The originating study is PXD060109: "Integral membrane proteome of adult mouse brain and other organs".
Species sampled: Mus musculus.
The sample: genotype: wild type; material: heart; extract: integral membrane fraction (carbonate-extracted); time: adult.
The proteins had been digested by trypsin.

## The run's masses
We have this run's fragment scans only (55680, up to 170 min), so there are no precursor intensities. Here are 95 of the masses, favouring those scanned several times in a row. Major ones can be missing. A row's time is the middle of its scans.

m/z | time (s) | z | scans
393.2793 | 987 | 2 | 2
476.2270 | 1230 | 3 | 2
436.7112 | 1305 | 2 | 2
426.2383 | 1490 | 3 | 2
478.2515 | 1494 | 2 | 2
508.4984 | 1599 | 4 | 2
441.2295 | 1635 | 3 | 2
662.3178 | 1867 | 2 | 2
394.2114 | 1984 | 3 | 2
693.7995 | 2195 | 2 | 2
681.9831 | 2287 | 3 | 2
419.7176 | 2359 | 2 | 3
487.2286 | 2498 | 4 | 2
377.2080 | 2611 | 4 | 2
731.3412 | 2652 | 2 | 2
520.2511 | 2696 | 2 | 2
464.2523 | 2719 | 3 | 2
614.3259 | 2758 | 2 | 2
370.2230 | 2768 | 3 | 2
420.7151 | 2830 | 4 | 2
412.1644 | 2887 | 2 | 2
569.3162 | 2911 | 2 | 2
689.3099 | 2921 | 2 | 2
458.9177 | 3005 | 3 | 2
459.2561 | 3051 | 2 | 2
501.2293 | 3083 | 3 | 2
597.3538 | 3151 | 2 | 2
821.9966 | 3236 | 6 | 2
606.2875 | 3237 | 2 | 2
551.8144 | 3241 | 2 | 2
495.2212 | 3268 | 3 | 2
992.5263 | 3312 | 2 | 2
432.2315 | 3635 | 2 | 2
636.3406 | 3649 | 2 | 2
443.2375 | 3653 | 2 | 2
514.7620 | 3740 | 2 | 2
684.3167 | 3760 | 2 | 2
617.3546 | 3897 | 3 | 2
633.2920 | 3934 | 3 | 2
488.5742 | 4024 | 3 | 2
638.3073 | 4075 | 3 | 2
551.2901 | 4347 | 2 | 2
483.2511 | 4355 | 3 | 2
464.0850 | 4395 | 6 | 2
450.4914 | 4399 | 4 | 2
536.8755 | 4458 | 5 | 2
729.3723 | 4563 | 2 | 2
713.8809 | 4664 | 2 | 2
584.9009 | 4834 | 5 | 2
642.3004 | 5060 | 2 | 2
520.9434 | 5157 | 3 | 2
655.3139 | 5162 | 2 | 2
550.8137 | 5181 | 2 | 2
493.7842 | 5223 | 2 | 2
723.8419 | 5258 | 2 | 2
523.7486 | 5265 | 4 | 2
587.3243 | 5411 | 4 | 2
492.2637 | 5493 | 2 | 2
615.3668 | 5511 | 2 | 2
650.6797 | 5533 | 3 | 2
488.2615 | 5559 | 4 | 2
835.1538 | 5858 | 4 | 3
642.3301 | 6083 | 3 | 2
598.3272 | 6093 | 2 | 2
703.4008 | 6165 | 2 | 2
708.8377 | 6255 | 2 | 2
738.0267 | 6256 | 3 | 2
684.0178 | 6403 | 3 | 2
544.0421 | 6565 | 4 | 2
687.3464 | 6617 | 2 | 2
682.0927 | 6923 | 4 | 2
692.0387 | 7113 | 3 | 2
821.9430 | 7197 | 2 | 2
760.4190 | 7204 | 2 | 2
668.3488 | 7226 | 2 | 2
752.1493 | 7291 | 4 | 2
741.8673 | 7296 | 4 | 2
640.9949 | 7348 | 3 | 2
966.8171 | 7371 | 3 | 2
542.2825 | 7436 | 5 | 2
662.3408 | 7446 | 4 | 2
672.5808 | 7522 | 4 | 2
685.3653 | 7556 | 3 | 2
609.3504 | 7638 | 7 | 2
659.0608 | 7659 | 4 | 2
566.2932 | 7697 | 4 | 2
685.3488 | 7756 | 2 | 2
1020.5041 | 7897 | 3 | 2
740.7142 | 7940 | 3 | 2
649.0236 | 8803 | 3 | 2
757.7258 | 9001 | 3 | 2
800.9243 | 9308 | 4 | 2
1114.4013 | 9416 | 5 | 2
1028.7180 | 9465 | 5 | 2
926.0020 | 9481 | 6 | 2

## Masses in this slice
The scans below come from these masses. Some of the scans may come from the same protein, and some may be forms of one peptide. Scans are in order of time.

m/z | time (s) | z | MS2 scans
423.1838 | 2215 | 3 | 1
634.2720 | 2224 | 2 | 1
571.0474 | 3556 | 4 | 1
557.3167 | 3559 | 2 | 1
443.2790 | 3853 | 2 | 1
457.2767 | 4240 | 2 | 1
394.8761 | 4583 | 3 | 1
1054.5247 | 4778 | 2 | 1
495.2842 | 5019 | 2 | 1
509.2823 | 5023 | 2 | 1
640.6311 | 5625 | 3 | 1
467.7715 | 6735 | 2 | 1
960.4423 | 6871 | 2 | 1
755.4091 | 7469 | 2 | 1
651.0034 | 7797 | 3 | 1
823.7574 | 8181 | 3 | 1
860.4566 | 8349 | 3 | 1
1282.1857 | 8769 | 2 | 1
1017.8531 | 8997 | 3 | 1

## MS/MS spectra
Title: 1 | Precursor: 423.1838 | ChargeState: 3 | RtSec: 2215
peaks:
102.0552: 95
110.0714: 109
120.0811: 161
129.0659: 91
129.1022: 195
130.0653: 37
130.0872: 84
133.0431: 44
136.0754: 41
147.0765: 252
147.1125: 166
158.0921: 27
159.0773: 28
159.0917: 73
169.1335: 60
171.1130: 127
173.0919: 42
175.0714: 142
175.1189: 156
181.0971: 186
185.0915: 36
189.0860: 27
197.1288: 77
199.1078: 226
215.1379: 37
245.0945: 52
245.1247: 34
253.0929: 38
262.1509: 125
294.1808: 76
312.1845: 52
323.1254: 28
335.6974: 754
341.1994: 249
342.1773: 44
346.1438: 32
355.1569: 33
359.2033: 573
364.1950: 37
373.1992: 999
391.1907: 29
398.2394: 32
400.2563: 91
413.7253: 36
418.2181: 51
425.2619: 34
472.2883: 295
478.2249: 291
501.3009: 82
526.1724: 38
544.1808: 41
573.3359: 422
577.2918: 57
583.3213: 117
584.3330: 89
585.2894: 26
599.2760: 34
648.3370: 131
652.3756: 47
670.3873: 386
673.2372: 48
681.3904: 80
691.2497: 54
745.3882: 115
Interpreted peaks:
y1 +R 175.1189
y2 +S 262.1509
y3 +E 391.1907
y4 +S 478.2249
y5 +V 577.2918
b2 +DH 253.0929
b5 +M(ox)GS 544.1808
b6 +F 691.2497
y1-NH3 158.0921
y2-NH3 245.1247
b5-H2O 526.1724
b6-H2O 673.2372
immonium E 102.0552
immonium H 110.0714
immonium F 120.0811
Leading candidate: DHM(ox)GSFVSESR [0.90]
Probably co-isolated: SSPTIPSR (2+, m/z 422.73): b2 175.0714, y3 359.2033, y4 472.2883, y5 573.3359, y6 670.3873

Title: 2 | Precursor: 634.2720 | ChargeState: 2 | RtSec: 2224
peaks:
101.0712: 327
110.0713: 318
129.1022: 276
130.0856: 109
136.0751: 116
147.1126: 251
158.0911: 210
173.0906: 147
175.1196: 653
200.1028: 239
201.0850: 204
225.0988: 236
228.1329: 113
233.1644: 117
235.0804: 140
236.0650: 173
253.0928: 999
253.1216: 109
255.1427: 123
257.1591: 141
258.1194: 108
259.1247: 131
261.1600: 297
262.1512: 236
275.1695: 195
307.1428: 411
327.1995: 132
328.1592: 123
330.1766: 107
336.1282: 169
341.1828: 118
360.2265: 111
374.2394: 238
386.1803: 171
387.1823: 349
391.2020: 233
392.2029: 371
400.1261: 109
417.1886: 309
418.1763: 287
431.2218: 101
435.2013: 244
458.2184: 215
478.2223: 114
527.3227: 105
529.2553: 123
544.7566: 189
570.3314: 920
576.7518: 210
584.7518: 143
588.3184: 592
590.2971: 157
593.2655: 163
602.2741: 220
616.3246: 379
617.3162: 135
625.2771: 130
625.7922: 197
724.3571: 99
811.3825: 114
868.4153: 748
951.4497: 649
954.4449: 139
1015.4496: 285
Same neutral mass as scan 1, at another charge and at about the same time. Recurring here: scan 1's b2, y1, y2 and y4.
Interpreted peaks:
y1 +R 175.1196
y2 +S 262.1512
y4 +SE 478.2223
y6 +FV 724.3571
y7 +S 811.3825
y8 +G 868.4153
y9 +M(ox) 1015.4496
y10++ +H 576.7518
b2 +DH 253.0928
b3 +M(ox) 400.1261
y1-NH3 158.0911
y9-CH4SO 951.4497
y10-CH4SO++ 544.7566
b2-H2O 235.0804
b3-CH4SO 336.1282
a2 225.0988
parent-CH4SO++ 602.2741
parent-H2O++ 625.2771
immonium H 110.0713
Leading candidate: DHM(ox)GSFVSESR [0.99]

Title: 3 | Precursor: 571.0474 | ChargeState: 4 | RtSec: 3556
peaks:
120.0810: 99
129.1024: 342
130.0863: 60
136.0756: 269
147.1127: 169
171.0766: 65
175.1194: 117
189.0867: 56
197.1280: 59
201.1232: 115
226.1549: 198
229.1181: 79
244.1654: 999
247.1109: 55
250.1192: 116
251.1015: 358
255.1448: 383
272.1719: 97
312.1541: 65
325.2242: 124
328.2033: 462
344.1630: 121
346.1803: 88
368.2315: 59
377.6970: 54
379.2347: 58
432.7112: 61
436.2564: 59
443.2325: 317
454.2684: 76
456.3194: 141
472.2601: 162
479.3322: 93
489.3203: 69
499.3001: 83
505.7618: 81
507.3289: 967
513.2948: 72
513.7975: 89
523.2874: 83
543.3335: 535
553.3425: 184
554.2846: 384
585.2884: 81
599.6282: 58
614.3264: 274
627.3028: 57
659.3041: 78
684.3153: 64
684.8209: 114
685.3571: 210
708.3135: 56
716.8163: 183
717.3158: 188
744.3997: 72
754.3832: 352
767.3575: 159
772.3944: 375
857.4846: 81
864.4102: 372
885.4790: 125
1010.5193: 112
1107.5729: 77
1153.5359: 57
Interpreted peaks:
y1 +K 147.1127
y2 +P 244.1654
y5 +PED 585.2884
y9 1010.5193
y9++ 505.7618
y10 +P 1107.5729
y10++ 554.2846
b4 499.3001
b5 +D 614.3264
b6 +A 685.3571
b7 +S 772.3944
b8 +L 885.4790
y1-H2O 129.1024
y1-NH3 130.0863
y2-H2O 226.1549
b7-H2O 754.3832
b7-H2O++ 377.6970
a7 744.3997
a8 857.4846
internal PPAEK 523.2874
Leading candidate: RQTLDASLTSTPPAEKPEDPK [0.99]

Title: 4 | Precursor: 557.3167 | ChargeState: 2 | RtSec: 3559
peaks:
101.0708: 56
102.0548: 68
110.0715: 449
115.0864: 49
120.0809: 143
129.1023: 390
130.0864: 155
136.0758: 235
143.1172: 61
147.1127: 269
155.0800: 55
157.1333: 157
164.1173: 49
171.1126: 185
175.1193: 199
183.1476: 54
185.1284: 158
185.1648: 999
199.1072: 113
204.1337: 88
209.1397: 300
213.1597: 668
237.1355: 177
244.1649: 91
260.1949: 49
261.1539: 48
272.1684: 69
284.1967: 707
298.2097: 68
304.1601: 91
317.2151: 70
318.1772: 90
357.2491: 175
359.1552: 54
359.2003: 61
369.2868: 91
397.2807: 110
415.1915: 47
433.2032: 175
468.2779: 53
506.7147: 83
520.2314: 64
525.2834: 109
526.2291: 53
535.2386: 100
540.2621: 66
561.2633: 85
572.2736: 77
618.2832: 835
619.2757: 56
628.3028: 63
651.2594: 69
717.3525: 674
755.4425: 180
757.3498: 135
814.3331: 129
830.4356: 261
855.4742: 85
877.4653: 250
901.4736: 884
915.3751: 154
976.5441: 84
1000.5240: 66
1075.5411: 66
Interpreted peaks:
y1 +K 147.1127
y2 +G 204.1337
y3 +G 261.1539
y4 +G 318.1772
y5 +S(fo) 433.2032
y6 +Q 561.2633
y7 +G 618.2832
y8 +V 717.3525
y9 +L 830.4356
y10 +A 901.4736
b2 +IV 213.1597
b3 +A 284.1967
b4 +L 397.2807
y1-H2O 129.1023
y1-NH3 130.0864
y5-H2O 415.1915
a2 185.1648
a4 369.2868
internal VA-CO 143.1172
internal AL-CO 157.1333
internal VA 171.1126
internal AL 185.1284
immonium Q 101.0708
Leading candidate: IVALVGQS(fo)GGGK [0.90]

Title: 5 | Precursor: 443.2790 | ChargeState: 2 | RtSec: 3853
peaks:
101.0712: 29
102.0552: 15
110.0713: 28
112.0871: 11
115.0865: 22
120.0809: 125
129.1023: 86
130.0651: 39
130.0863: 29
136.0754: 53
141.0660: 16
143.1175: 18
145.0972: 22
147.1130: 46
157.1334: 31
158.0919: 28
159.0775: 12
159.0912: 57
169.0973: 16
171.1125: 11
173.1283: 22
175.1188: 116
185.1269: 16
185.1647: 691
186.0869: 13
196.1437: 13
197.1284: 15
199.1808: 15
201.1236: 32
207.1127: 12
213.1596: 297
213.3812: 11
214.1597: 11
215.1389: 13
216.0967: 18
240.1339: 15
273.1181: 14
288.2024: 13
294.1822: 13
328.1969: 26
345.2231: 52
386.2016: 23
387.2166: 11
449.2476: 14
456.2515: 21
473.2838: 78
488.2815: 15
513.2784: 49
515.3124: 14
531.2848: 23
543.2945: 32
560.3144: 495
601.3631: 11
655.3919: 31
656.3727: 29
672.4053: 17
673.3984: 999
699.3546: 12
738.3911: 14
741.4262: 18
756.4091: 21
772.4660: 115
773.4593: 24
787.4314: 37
Interpreted peaks:
y1 +R 175.1188
y2 +L 288.2024
y3 +G 345.2231
y4 +Q 473.2838
y5 +S 560.3144
y6 +I 673.3984
y7 +V 772.4660
b2 +LV 213.1596
y1-NH3 158.0919
y3-NH3 328.1969
y4-NH3 456.2515
y6-H2O 655.3919
y6-NH3 656.3727
a2 185.1647
internal GL-CO 143.1175
internal GL 171.1125
internal IS-CO 173.1283
internal QG 186.0869
internal IS 201.1236
internal SQ 216.0967
internal SQG 273.1181
internal ISQG 386.2016
immonium Q 101.0712
immonium R-NH3 112.0871
Leading candidate: LVISQGLR [0.99]

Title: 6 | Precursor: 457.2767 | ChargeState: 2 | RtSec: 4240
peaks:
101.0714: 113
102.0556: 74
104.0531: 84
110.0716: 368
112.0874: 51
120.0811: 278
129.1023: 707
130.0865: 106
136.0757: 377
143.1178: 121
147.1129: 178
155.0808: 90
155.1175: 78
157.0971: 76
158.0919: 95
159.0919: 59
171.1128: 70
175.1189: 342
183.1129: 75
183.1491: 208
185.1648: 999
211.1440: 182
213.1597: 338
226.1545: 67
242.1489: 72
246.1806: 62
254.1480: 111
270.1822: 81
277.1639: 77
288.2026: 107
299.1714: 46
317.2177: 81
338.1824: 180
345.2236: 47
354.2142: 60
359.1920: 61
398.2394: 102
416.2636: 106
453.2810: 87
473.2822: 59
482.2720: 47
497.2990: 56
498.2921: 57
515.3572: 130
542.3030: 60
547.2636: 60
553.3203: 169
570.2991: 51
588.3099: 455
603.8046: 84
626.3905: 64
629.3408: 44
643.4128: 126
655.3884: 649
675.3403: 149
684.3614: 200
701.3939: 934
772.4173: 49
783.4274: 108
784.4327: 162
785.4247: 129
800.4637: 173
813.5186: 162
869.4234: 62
Compared with scan 5, this peptide measures about 28.00 Da heavier. Recurring here: that scan's b2, y1, y2, y3 and y4. Moved by the same mass: scan 5's y5 to 588.3099, y6 to 701.3939, y7 to 800.4637.
Interpreted peaks:
y1 +R 175.1189
y2 +L 288.2026
y3 +G 345.2236
y4 +Q 473.2822
y5 +S(fo) 588.3099
y6 +I 701.3939
y7 +V 800.4637
b2 +LV 213.1597
y1-NH3 158.0919
y5-H2O 570.2991
y6-NH3 684.3614
a2 185.1648
internal QGL 299.1714
immonium Q 101.0714
immonium R-NH3 112.0874
Leading candidate: LVIS(fo)QGLR [0.90]

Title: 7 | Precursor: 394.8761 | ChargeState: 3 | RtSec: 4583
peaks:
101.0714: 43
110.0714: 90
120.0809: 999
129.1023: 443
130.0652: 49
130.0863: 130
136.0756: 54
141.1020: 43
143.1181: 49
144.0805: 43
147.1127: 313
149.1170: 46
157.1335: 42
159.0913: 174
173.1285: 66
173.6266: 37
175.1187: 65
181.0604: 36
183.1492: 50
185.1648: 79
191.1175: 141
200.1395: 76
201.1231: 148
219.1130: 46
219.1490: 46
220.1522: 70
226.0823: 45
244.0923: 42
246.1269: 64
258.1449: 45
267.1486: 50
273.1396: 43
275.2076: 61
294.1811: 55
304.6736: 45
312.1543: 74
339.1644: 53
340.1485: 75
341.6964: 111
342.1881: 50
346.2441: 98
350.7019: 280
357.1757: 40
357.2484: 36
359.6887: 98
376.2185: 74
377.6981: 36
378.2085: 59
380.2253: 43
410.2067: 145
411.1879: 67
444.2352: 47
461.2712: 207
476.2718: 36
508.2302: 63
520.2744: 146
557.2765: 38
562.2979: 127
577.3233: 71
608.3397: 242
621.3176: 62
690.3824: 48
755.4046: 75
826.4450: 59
Interpreted peaks:
y1 +K 147.1127
y2 +K 275.2076
y3 +A 346.2441
y3++ 173.6266
y4 +D 461.2712
y5 +F 608.3397
y5++ 304.6736
y6 +F 755.4046
y6++ 378.2085
y7 +A 826.4450
b2 +QD 244.0923
b3 +I 357.1757
y1-H2O 129.1023
y1-NH3 130.0863
b2-H2O 226.0823
b3-H2O 339.1644
b3-NH3 340.1485
b4-H2O 410.2067
b4-NH3 411.1879
b5-H2O 557.2765
a1 101.0714
internal AF-CO 191.1175
internal AK 200.1395
internal AF 219.1130
immonium F 120.0809
Leading candidate: QDIAFFDAKK [0.99]

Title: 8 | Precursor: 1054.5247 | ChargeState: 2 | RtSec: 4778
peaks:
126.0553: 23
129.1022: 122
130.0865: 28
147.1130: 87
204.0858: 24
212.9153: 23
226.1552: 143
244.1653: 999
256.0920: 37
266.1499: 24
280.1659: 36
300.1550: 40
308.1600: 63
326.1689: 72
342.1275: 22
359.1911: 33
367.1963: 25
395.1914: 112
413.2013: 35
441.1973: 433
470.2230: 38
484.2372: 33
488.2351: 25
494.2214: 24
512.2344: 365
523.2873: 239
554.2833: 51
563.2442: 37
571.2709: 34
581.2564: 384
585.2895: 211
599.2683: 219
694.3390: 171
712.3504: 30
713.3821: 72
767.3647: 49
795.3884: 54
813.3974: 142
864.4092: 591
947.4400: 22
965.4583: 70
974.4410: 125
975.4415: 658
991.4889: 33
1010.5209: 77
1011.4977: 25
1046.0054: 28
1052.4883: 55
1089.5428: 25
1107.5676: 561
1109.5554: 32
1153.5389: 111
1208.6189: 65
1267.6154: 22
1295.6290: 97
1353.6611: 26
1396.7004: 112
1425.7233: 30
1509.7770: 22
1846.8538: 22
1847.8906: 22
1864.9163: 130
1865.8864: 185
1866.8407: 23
Compared with scan 3, this peptide measures about 173.13 Da lighter. Shared peaks include scan 3's y1, y2, y5, y9, y10 and y10++. Moved by the same mass: that scan's b4 to 326.1689 (b3 here), b5 to 441.1973 (b4 here), b6 to 512.2344 (b5 here), b7 to 599.2683 (b6 here), b8 to 712.3504 (b7 here).
Interpreted peaks:
y1 +K 147.1130
y2 +P 244.1653
y3 +D 359.1911
y4 +E 488.2351
y5 +P 585.2895
y6 +K 713.3821
y9 +PAE 1010.5209
y10 +P 1107.5676
y10++ 554.2833
y11 +T 1208.6189
y12 +S 1295.6290
y13 +T 1396.7004
y14 +L 1509.7770
b3 +(pyro)-QTL 326.1689
b4 +D 441.1973
b5 +A 512.2344
b6 +S 599.2683
b7 +L 712.3504
b8 +T 813.3974
y1-H2O 129.1022
y1-NH3 130.0865
y2-H2O 226.1552
y4-H2O 470.2230
y10-H2O 1089.5428
b3-H2O 308.1600
b5-H2O 494.2214
b6-H2O 581.2564
b7-H2O 694.3390
b8-H2O 795.3884
b18-H2O 1846.8538
a4 413.2013
a5 484.2372
a6 571.2709
parent-NH3++ 1046.0054
internal PPA 266.1499
internal LDA 300.1550
internal PED 342.1275
internal TPPA 367.1963
internal PPAE 395.1914
internal PPAEK 523.2873
Leading candidate: (pyro)-QTLDASLTSTPPAEKPEDPK [0.99]

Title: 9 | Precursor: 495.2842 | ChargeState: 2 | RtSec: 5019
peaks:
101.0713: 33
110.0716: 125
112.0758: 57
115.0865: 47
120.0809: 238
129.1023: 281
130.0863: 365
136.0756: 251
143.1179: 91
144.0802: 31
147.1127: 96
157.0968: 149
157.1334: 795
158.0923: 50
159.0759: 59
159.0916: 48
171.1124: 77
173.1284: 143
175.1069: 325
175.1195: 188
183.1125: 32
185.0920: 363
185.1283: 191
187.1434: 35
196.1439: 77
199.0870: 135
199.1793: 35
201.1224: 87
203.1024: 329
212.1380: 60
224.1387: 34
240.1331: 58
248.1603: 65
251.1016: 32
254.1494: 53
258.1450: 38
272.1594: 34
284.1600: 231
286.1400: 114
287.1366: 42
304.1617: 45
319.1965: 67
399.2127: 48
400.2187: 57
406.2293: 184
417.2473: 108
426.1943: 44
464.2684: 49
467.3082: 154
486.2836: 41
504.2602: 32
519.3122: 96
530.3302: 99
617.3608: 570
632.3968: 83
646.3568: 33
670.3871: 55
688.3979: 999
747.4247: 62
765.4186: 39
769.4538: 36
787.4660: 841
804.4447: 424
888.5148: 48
Interpreted peaks:
y1 +R 175.1195
y2 +E 304.1617
y3 +L 417.2473
y4 +L 530.3302
y5 +S 617.3608
y6 +A 688.3979
y7 +V 787.4660
y8 +T 888.5148
b2 +TT 203.1024
y1-NH3 158.0923
y2-NH3 287.1366
y3-NH3 400.2187
y6-H2O 670.3871
y7-H2O 769.4538
b2-H2O 185.0920
b3-H2O 284.1600
a2 175.1069
parent-H2O++ 486.2836
internal VA-CO 143.1179
internal AS 159.0759
internal VA 171.1124
internal TV-CO 173.1284
internal TV-H2O 183.1125
internal TV 201.1224
internal VAS-H2O 240.1331
internal TVA-H2O 254.1494
internal VAS 258.1450
internal TVA 272.1594
Leading candidate: TTVASLLER [0.99]

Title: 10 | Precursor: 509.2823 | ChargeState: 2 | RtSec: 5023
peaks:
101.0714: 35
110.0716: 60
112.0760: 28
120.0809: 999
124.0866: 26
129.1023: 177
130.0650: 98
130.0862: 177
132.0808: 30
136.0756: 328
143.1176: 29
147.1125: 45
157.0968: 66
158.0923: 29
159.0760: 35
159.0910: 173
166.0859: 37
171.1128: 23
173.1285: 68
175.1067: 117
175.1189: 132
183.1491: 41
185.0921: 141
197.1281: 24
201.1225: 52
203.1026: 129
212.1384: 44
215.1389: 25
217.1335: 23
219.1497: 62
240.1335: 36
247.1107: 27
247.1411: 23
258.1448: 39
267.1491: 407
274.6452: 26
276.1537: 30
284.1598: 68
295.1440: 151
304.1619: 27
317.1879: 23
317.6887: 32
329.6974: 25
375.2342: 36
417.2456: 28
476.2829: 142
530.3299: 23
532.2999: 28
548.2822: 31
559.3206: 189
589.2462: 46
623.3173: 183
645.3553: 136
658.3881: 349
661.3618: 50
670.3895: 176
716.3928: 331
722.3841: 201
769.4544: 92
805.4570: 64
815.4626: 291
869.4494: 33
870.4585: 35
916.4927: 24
Compared with scan 9, the neutral mass is about 28.00 Da heavier. Recurring here: scan 9's b2, y1, y2, y3 and y4. Shifted by that mass: scan 9's y5 to 645.3553, y6 to 716.3928, y7 to 815.4626.
Interpreted peaks:
y1 +R 175.1189
y2 +E 304.1619
y3 +L 417.2456
y4 +L 530.3299
y5 +S(fo) 645.3553
y6 +A 716.3928
y7 +V 815.4626
b2 +TT 203.1026
y1-NH3 158.0923
b2-H2O 185.0921
b3-H2O 284.1598
a2 175.1067
Leading candidate: TTVAS(fo)LLER [0.90]

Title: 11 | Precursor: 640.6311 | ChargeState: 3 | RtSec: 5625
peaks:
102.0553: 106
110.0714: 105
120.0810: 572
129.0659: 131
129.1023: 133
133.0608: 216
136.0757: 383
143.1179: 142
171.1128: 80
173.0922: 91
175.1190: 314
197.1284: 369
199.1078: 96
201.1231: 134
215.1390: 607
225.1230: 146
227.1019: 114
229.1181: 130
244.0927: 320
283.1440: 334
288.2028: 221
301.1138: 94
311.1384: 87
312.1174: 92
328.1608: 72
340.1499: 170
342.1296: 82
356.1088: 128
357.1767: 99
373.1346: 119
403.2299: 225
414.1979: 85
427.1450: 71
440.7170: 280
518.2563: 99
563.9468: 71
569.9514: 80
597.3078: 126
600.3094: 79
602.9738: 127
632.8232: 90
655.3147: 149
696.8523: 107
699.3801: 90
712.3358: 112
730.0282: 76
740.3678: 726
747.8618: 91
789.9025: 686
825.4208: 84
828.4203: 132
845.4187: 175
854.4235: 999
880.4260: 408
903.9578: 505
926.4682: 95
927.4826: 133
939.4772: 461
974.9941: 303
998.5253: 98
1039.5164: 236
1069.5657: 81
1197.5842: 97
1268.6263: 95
Interpreted peaks:
y1 +R 175.1190
y2 +L 288.2028
y3 +D 403.2299
y5 +GH 597.3078
y6 +D 712.3358
y7 +L 825.4208
y8 +T 926.4682
y11 +GS(fo)V 1197.5842
y12 +A 1268.6263
y14++ +PE 747.8618
b2 +FY 311.1384
a2 283.1440
internal AGS(fo) 244.0927
internal DPE 342.1296
internal EAGS(fo) 373.1346
immonium E 102.0553
immonium H 110.0714
immonium F 120.0810
immonium Y 136.0757
Leading candidate: FYDPEAGS(fo)VTLDGHDLR [0.70]; something else [0.30]

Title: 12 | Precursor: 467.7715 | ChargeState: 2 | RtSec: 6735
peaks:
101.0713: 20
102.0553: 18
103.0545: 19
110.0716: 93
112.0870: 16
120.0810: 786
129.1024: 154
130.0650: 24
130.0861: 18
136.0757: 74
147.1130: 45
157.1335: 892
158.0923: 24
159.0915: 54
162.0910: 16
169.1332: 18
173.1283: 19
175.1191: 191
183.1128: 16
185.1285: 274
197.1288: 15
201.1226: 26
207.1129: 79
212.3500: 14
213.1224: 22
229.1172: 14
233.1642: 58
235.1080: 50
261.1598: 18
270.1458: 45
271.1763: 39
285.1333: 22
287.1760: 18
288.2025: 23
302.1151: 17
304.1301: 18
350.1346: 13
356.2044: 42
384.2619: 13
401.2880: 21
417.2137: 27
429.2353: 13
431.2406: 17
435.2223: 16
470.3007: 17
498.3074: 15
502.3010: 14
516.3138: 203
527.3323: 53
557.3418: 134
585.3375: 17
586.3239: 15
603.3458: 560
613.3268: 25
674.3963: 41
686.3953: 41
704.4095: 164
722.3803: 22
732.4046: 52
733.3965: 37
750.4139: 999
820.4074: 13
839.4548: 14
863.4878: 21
Interpreted peaks:
y1 +R 175.1191
y2 +L 288.2025
y3 +L 401.2880
y4 +S(fo) 516.3138
y5 +S 603.3458
y6 +F 750.4139
b2 +AL 185.1285
y1-NH3 158.0923
y2-NH3 271.1763
y3-NH3 384.2619
y4-H2O 498.3074
y5-H2O 585.3375
y5-NH3 586.3239
y6-H2O 732.4046
a2 157.1335
internal S(fo)L-CO 201.1226
internal FS-CO 207.1129
internal S(fo)L 229.1172
internal LF-CO 233.1642
internal FS 235.1080
internal LF 261.1598
internal FSS(fo) 350.1346
internal SS(fo)LL 429.2353
immonium R-NH3 112.0870
immonium F 120.0810
Leading candidate: ALFSS(fo)LLR [0.90]

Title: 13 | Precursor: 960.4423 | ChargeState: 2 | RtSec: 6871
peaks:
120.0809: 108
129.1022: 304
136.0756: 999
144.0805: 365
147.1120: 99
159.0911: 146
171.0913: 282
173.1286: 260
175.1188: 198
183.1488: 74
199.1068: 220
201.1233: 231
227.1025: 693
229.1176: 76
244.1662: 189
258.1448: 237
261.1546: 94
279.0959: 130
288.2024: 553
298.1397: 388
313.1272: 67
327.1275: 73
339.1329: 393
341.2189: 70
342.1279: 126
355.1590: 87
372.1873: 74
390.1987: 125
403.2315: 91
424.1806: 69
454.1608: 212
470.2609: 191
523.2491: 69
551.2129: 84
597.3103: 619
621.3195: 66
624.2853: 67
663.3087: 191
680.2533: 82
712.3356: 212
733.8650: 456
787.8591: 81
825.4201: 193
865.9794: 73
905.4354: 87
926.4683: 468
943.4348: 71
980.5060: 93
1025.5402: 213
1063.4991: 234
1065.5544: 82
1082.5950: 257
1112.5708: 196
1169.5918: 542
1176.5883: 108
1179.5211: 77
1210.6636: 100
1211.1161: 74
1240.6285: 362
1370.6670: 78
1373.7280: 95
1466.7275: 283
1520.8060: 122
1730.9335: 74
Interpreted peaks:
y1 +R 175.1188
y2 +L 288.2024
y3 +D 403.2315
y5 +GH 597.3103
y6 +D 712.3356
y7 +L 825.4201
y8 +T 926.4683
y9 +V 1025.5402
y10 +S 1112.5708
y11 +G 1169.5918
y12 +A 1240.6285
y14 +PE 1466.7275
y14++ 733.8650
b2 +(fo)-FY 339.1329
b3 +D 454.1608
b4 +P 551.2129
b5 +E 680.2533
internal VT-CO 173.1286
internal PE-CO 199.1068
internal VT 201.1233
internal PE 227.1025
internal LD 229.1176
internal YD 279.0959
internal PEA 298.1397
internal DPE 342.1279
internal PEAG 355.1590
immonium F 120.0809
immonium Y 136.0756
Leading candidate: (fo)-FYDPEAGSVTLDGHDLR [0.80]; something else [0.20]

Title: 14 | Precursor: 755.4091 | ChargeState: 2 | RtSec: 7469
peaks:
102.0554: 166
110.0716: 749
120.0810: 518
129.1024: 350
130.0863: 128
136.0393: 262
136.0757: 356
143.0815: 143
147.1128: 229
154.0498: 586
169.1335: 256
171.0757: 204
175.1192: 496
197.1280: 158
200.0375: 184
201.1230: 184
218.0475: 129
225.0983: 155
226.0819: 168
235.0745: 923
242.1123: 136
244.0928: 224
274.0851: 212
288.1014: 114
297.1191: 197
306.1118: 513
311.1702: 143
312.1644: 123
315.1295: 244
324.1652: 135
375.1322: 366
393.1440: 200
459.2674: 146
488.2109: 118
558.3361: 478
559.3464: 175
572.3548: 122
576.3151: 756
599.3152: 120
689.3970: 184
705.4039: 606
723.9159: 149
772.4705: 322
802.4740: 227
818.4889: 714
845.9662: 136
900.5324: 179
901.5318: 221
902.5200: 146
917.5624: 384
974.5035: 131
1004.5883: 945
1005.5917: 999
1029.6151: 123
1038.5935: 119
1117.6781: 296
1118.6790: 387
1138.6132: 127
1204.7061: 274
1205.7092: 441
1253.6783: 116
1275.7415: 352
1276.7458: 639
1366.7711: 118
Interpreted peaks:
y1 +R 175.1192
y5 558.3361
y6 +F 705.4039
y7 +L 818.4889
y8 +V 917.5624
y9 +S 1004.5883
y10 +L 1117.6781
y11 +S 1204.7061
y12 +A 1275.7415
b2 +SM(ox) 235.0745
b3 +A 306.1118
b4 +S 393.1440
y8-NH3 900.5324
b2-CH4SO 171.0757
b3-CH4SO 242.1123
b3-H2O 288.1014
b4-H2O 375.1322
immonium F 120.0810
y9 isotope 1005.5917
y10 isotope 1118.6790
Leading candidate: SM(ox)ASLSVLFGQVVR [0.99]

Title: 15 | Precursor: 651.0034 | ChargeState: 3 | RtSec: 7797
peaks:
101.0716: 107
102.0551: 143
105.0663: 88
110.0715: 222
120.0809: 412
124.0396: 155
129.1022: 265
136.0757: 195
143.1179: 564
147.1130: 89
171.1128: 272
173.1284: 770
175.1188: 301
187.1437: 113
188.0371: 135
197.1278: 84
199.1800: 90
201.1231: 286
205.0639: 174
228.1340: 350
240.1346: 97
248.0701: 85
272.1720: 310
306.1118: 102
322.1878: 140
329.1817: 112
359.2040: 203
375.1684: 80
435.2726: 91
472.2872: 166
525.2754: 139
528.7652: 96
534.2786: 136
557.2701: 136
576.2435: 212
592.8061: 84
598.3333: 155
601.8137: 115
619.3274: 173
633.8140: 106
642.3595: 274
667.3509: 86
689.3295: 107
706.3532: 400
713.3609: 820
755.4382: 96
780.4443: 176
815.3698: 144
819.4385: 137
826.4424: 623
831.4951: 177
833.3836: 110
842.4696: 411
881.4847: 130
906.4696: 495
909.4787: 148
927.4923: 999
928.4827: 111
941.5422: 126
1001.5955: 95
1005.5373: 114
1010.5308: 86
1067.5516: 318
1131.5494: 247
Interpreted peaks:
y1 +R 175.1188
y2 +P 272.1720
y3 +S 359.2040
y4 +L 472.2872
y5 +M(ox) 619.3274
y6 +S 706.3532
y7 +L 819.4385
y8 +S 906.4696
y9 +V 1005.5373
b2 +SC(cam) 248.0701
b5 +TQV 576.2435
b6 +I 689.3295
b8 +GS 833.3836
y4-NH3++ 228.1340
y6-CH4SO 642.3595
y7-CH4SO 755.4382
y8-CH4SO 842.4696
y9-CH4SO 941.5422
b8-H2O 815.3698
internal TQV 329.1817
immonium Q 101.0716
Leading candidate: SC(cam)TQVIGSLVSLSM(ox)LSPR [0.99]

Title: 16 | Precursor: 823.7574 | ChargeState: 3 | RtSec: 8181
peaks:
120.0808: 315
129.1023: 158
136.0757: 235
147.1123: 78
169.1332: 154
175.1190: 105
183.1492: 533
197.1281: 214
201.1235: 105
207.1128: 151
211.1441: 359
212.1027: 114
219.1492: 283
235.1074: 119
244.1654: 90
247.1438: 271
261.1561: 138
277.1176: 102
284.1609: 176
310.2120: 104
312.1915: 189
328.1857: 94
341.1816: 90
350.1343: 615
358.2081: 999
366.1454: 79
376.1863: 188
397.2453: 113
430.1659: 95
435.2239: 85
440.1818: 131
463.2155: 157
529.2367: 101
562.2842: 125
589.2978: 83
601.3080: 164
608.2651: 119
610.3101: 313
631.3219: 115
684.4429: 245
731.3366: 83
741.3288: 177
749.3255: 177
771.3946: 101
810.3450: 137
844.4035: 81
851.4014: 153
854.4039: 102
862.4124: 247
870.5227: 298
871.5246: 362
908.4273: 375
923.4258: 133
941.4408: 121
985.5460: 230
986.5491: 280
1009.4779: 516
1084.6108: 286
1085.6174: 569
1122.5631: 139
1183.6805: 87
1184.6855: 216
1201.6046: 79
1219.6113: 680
Interpreted peaks:
y1 +K 147.1123
y2 +N 261.1561
y3 +P 358.2081
y5 +C(cam)I 631.3219
y7 +GY 851.4014
y8 +G 908.4273
y9 +T 1009.4779
y10 +L 1122.5631
y11 +P 1219.6113
y11++ 610.3101
b2 +VF 247.1438
b3 +E 376.1863
b6 +YMA 741.3288
b7 +L 854.4039
b8 +S 941.4408
y1-H2O 129.1023
y3-NH3 341.1816
y11-H2O 1201.6046
y11-H2O++ 601.3080
b8-H2O 923.4258
a2 219.1492
internal PV-CO 169.1332
internal IP-CO 183.1492
internal PV 197.1281
internal LS 201.1235
internal IP 211.1441
internal PN 212.1027
internal FE 277.1176
internal SPV 284.1609
internal PVI 310.2120
internal PLT 312.1915
internal YMA 366.1454
internal LSPV 397.2453
internal FEY 440.1818
internal PLTGGY 589.2978
immonium F 120.0808
immonium Y 136.0757
Leading candidate: VFEYMALSPVIPLTGGYC(cam)IPNK [0.99]

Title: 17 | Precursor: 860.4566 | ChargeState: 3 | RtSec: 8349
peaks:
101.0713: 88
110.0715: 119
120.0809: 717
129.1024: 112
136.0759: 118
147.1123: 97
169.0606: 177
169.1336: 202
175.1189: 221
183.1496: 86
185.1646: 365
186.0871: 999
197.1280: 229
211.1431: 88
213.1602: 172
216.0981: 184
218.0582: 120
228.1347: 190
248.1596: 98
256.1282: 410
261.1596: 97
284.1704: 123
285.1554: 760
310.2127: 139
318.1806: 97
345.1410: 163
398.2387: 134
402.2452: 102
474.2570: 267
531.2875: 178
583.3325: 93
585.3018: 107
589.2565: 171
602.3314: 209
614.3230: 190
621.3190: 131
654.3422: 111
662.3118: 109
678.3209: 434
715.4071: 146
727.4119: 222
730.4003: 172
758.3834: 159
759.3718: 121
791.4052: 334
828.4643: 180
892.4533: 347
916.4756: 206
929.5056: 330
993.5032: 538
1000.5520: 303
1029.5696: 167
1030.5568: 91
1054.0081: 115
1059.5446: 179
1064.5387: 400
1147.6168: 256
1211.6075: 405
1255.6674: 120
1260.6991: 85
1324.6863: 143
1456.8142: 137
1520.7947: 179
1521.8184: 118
Interpreted peaks:
y1 +R 175.1189
y3 +NI 402.2452
y4 +E 531.2875
y5 +M(ox) 678.3209
y6 +I 791.4052
y7 +T 892.4533
y8 +T 993.5032
y9 +A 1064.5387
y10 +F 1211.6075
y11 +L 1324.6863
b2 +GQ 186.0871
b3 +V 285.1554
b4 +I 398.2387
b6 +GF 602.3314
b7 +I 715.4071
b10 +SQE 1059.5446
b12 +PV 1255.6674
y5-CH4SO 614.3230
y6-CH4SO 727.4119
y8-CH4SO 929.5056
y11-CH4SO 1260.6991
y11-NH3++ 654.3422
y13-CH4SO 1456.8142
b2-NH3 169.0606
b6-NH3 585.3018
internal PV-CO 169.1336
internal VI-CO 185.1646
internal PV 197.1280
internal VI 213.1602
internal SQ 216.0981
internal QV 228.1347
internal FI 261.1596
internal PVL 310.2127
internal IGF 318.1806
internal SQE 345.1410
immonium Q 101.0713
immonium F 120.0809
Leading candidate: GQVIGFISQEPVLFATTIM(ox)ENIR [0.99]

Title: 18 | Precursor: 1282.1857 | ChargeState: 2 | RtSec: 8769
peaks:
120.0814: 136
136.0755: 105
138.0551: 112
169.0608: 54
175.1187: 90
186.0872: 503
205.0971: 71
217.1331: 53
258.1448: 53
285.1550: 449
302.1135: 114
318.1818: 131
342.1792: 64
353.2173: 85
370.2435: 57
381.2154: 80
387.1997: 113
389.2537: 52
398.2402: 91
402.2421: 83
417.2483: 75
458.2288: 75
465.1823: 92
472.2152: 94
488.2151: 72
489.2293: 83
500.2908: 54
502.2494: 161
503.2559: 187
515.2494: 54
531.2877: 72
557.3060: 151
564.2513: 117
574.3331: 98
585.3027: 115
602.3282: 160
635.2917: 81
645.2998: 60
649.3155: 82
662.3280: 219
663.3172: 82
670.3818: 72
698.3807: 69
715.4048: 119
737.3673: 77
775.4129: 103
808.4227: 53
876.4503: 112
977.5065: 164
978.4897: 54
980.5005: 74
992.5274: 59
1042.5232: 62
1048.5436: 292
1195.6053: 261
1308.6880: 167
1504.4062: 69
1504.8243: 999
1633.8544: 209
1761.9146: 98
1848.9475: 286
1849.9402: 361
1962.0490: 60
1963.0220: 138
Against scan 17, the neutral mass is about 15.99 Da lighter. Recurring here: scan 17's b2, b3, b4, b6, b7, y1, y3 and y4. Shifted by that mass: scan 17's y5 to 662.3280, y6 to 775.4129, y7 to 876.4503, y8 to 977.5065, y9 to 1048.5436.
Interpreted peaks:
y1 +R 175.1187
y3 +NI 402.2421
y4 +E 531.2877
y5 +M 662.3280
y6 +I 775.4129
y7 +T 876.4503
y8 +T 977.5065
y9 +A 1048.5436
y10 +F 1195.6053
y11 +L 1308.6880
y13 +PV 1504.8243
y14 +E 1633.8544
y15 +Q 1761.9146
y16 +S 1848.9475
y17 +I 1962.0490
b2 +GQ 186.0872
b3 +V 285.1550
b4 +I 398.2402
b6 +GF 602.3282
b7 +I 715.4048
y5-NH3 645.2998
y14-H2O++ 808.4227
b2-NH3 169.0608
b4-NH3 381.2154
b6-NH3 585.3027
b7-NH3 698.3807
b10-NH3 1042.5232
a4 370.2435
a6 574.3331
internal GF 205.0971
internal IGF 318.1818
internal VIGF 417.2483
internal IMEN 488.2151
immonium F 120.0814
y16 isotope 1849.9402
Leading candidate: GQVIGFISQEPVLFATTIMENIR [0.99]

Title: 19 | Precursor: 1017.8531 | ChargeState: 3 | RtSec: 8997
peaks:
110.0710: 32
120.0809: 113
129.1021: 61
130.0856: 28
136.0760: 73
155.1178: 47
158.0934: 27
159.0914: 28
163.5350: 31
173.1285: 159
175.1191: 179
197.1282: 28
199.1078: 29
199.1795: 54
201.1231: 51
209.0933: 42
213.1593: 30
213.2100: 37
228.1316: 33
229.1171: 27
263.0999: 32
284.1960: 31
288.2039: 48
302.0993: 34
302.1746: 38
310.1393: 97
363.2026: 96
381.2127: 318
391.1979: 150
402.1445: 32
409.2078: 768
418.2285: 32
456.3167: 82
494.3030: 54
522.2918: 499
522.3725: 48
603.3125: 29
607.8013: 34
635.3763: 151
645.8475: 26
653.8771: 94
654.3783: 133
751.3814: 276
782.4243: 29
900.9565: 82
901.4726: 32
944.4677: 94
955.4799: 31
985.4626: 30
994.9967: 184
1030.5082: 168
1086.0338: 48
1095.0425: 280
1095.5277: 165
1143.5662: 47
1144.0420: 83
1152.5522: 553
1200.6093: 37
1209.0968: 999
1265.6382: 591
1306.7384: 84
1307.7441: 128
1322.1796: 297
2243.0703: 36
Interpreted peaks:
y1 +R 175.1191
y5 603.3125
y13++ 751.3814
y16++ +ALD 900.9565
y17++ +S 944.4677
y18++ +T 994.9967
y19++ +A 1030.5082
y20++ +E 1095.0425
y21++ +D 1152.5522
y22++ +L 1209.0968
y23++ +I 1265.6382
y24++ +L 1322.1796
b2 +(pyro)-QP 209.0933
b3 +T 310.1393
b4 +V 409.2078
b5 +L 522.2918
b6 +I 635.3763
y1-NH3 158.0934
y20-H2O++ 1086.0338
y21-NH3++ 1144.0420
b4-H2O 391.1979
a4 381.2127
internal TV-CO 173.1285
internal PT 199.1078
internal TV 201.1231
internal VL 213.1593
internal LD 229.1171
Leading candidate: (pyro)-QPTVLILDEATSALDAESERVVQEALDR [0.99]

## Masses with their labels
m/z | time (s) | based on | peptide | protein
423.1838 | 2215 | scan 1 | DHM(ox)GSFVSESR | Abcb8
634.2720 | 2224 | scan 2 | DHM(ox)GSFVSESR | Abcb8
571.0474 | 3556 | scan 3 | RQTLDASLTSTPPAEKPEDPK | Abcb8
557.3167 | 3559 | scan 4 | IVALVGQS(fo)GGGK | Abcb8
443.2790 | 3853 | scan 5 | LVISQGLR | Abcb8
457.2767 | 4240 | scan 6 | LVIS(fo)QGLR | Abcb8
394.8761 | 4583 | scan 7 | QDIAFFDAKK | Abcb8
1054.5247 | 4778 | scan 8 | (pyro)-QTLDASLTSTPPAEKPEDPK | Abcb8
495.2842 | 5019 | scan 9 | TTVASLLER | Abcb8
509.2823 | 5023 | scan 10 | TTVAS(fo)LLER | Abcb8
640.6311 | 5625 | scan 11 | FYDPEAGS(fo)VTLDGHDLR (uncertain) | Abcb8, if the peptide is right
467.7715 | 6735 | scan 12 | ALFSS(fo)LLR | Abcb8
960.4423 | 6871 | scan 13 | (fo)-FYDPEAGSVTLDGHDLR (uncertain) | Abcb8, if the peptide is right
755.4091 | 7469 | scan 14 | SM(ox)ASLSVLFGQVVR | Abcb8
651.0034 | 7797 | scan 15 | SC(cam)TQVIGSLVSLSM(ox)LSPR | Abcb8
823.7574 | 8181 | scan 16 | VFEYMALSPVIPLTGGYC(cam)IPNK | Abcb8
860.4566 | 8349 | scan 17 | GQVIGFISQEPVLFATTIM(ox)ENIR | Abcb8
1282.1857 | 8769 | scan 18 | GQVIGFISQEPVLFATTIMENIR | Abcb8
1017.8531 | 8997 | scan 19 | (pyro)-QPTVLILDEATSALDAESERVVQEALDR | Abcb8

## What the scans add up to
- Scans 1, 2, 3, 4, 5, 6, 7, 8, 9, 10, 12, 14, 15, 16, 17, 18 and 19: 13 peptides of Mitochondrial potassium channel ATP-binding subunit (Abcb8, Q9CXJ4). These scans cover residues 164-174, 212-229, 250-275, 406-419, 427-448, 484-504, 530-552, 611-638 and 691-711 of its 717 residues. Scans 11 and 13 may belong here too.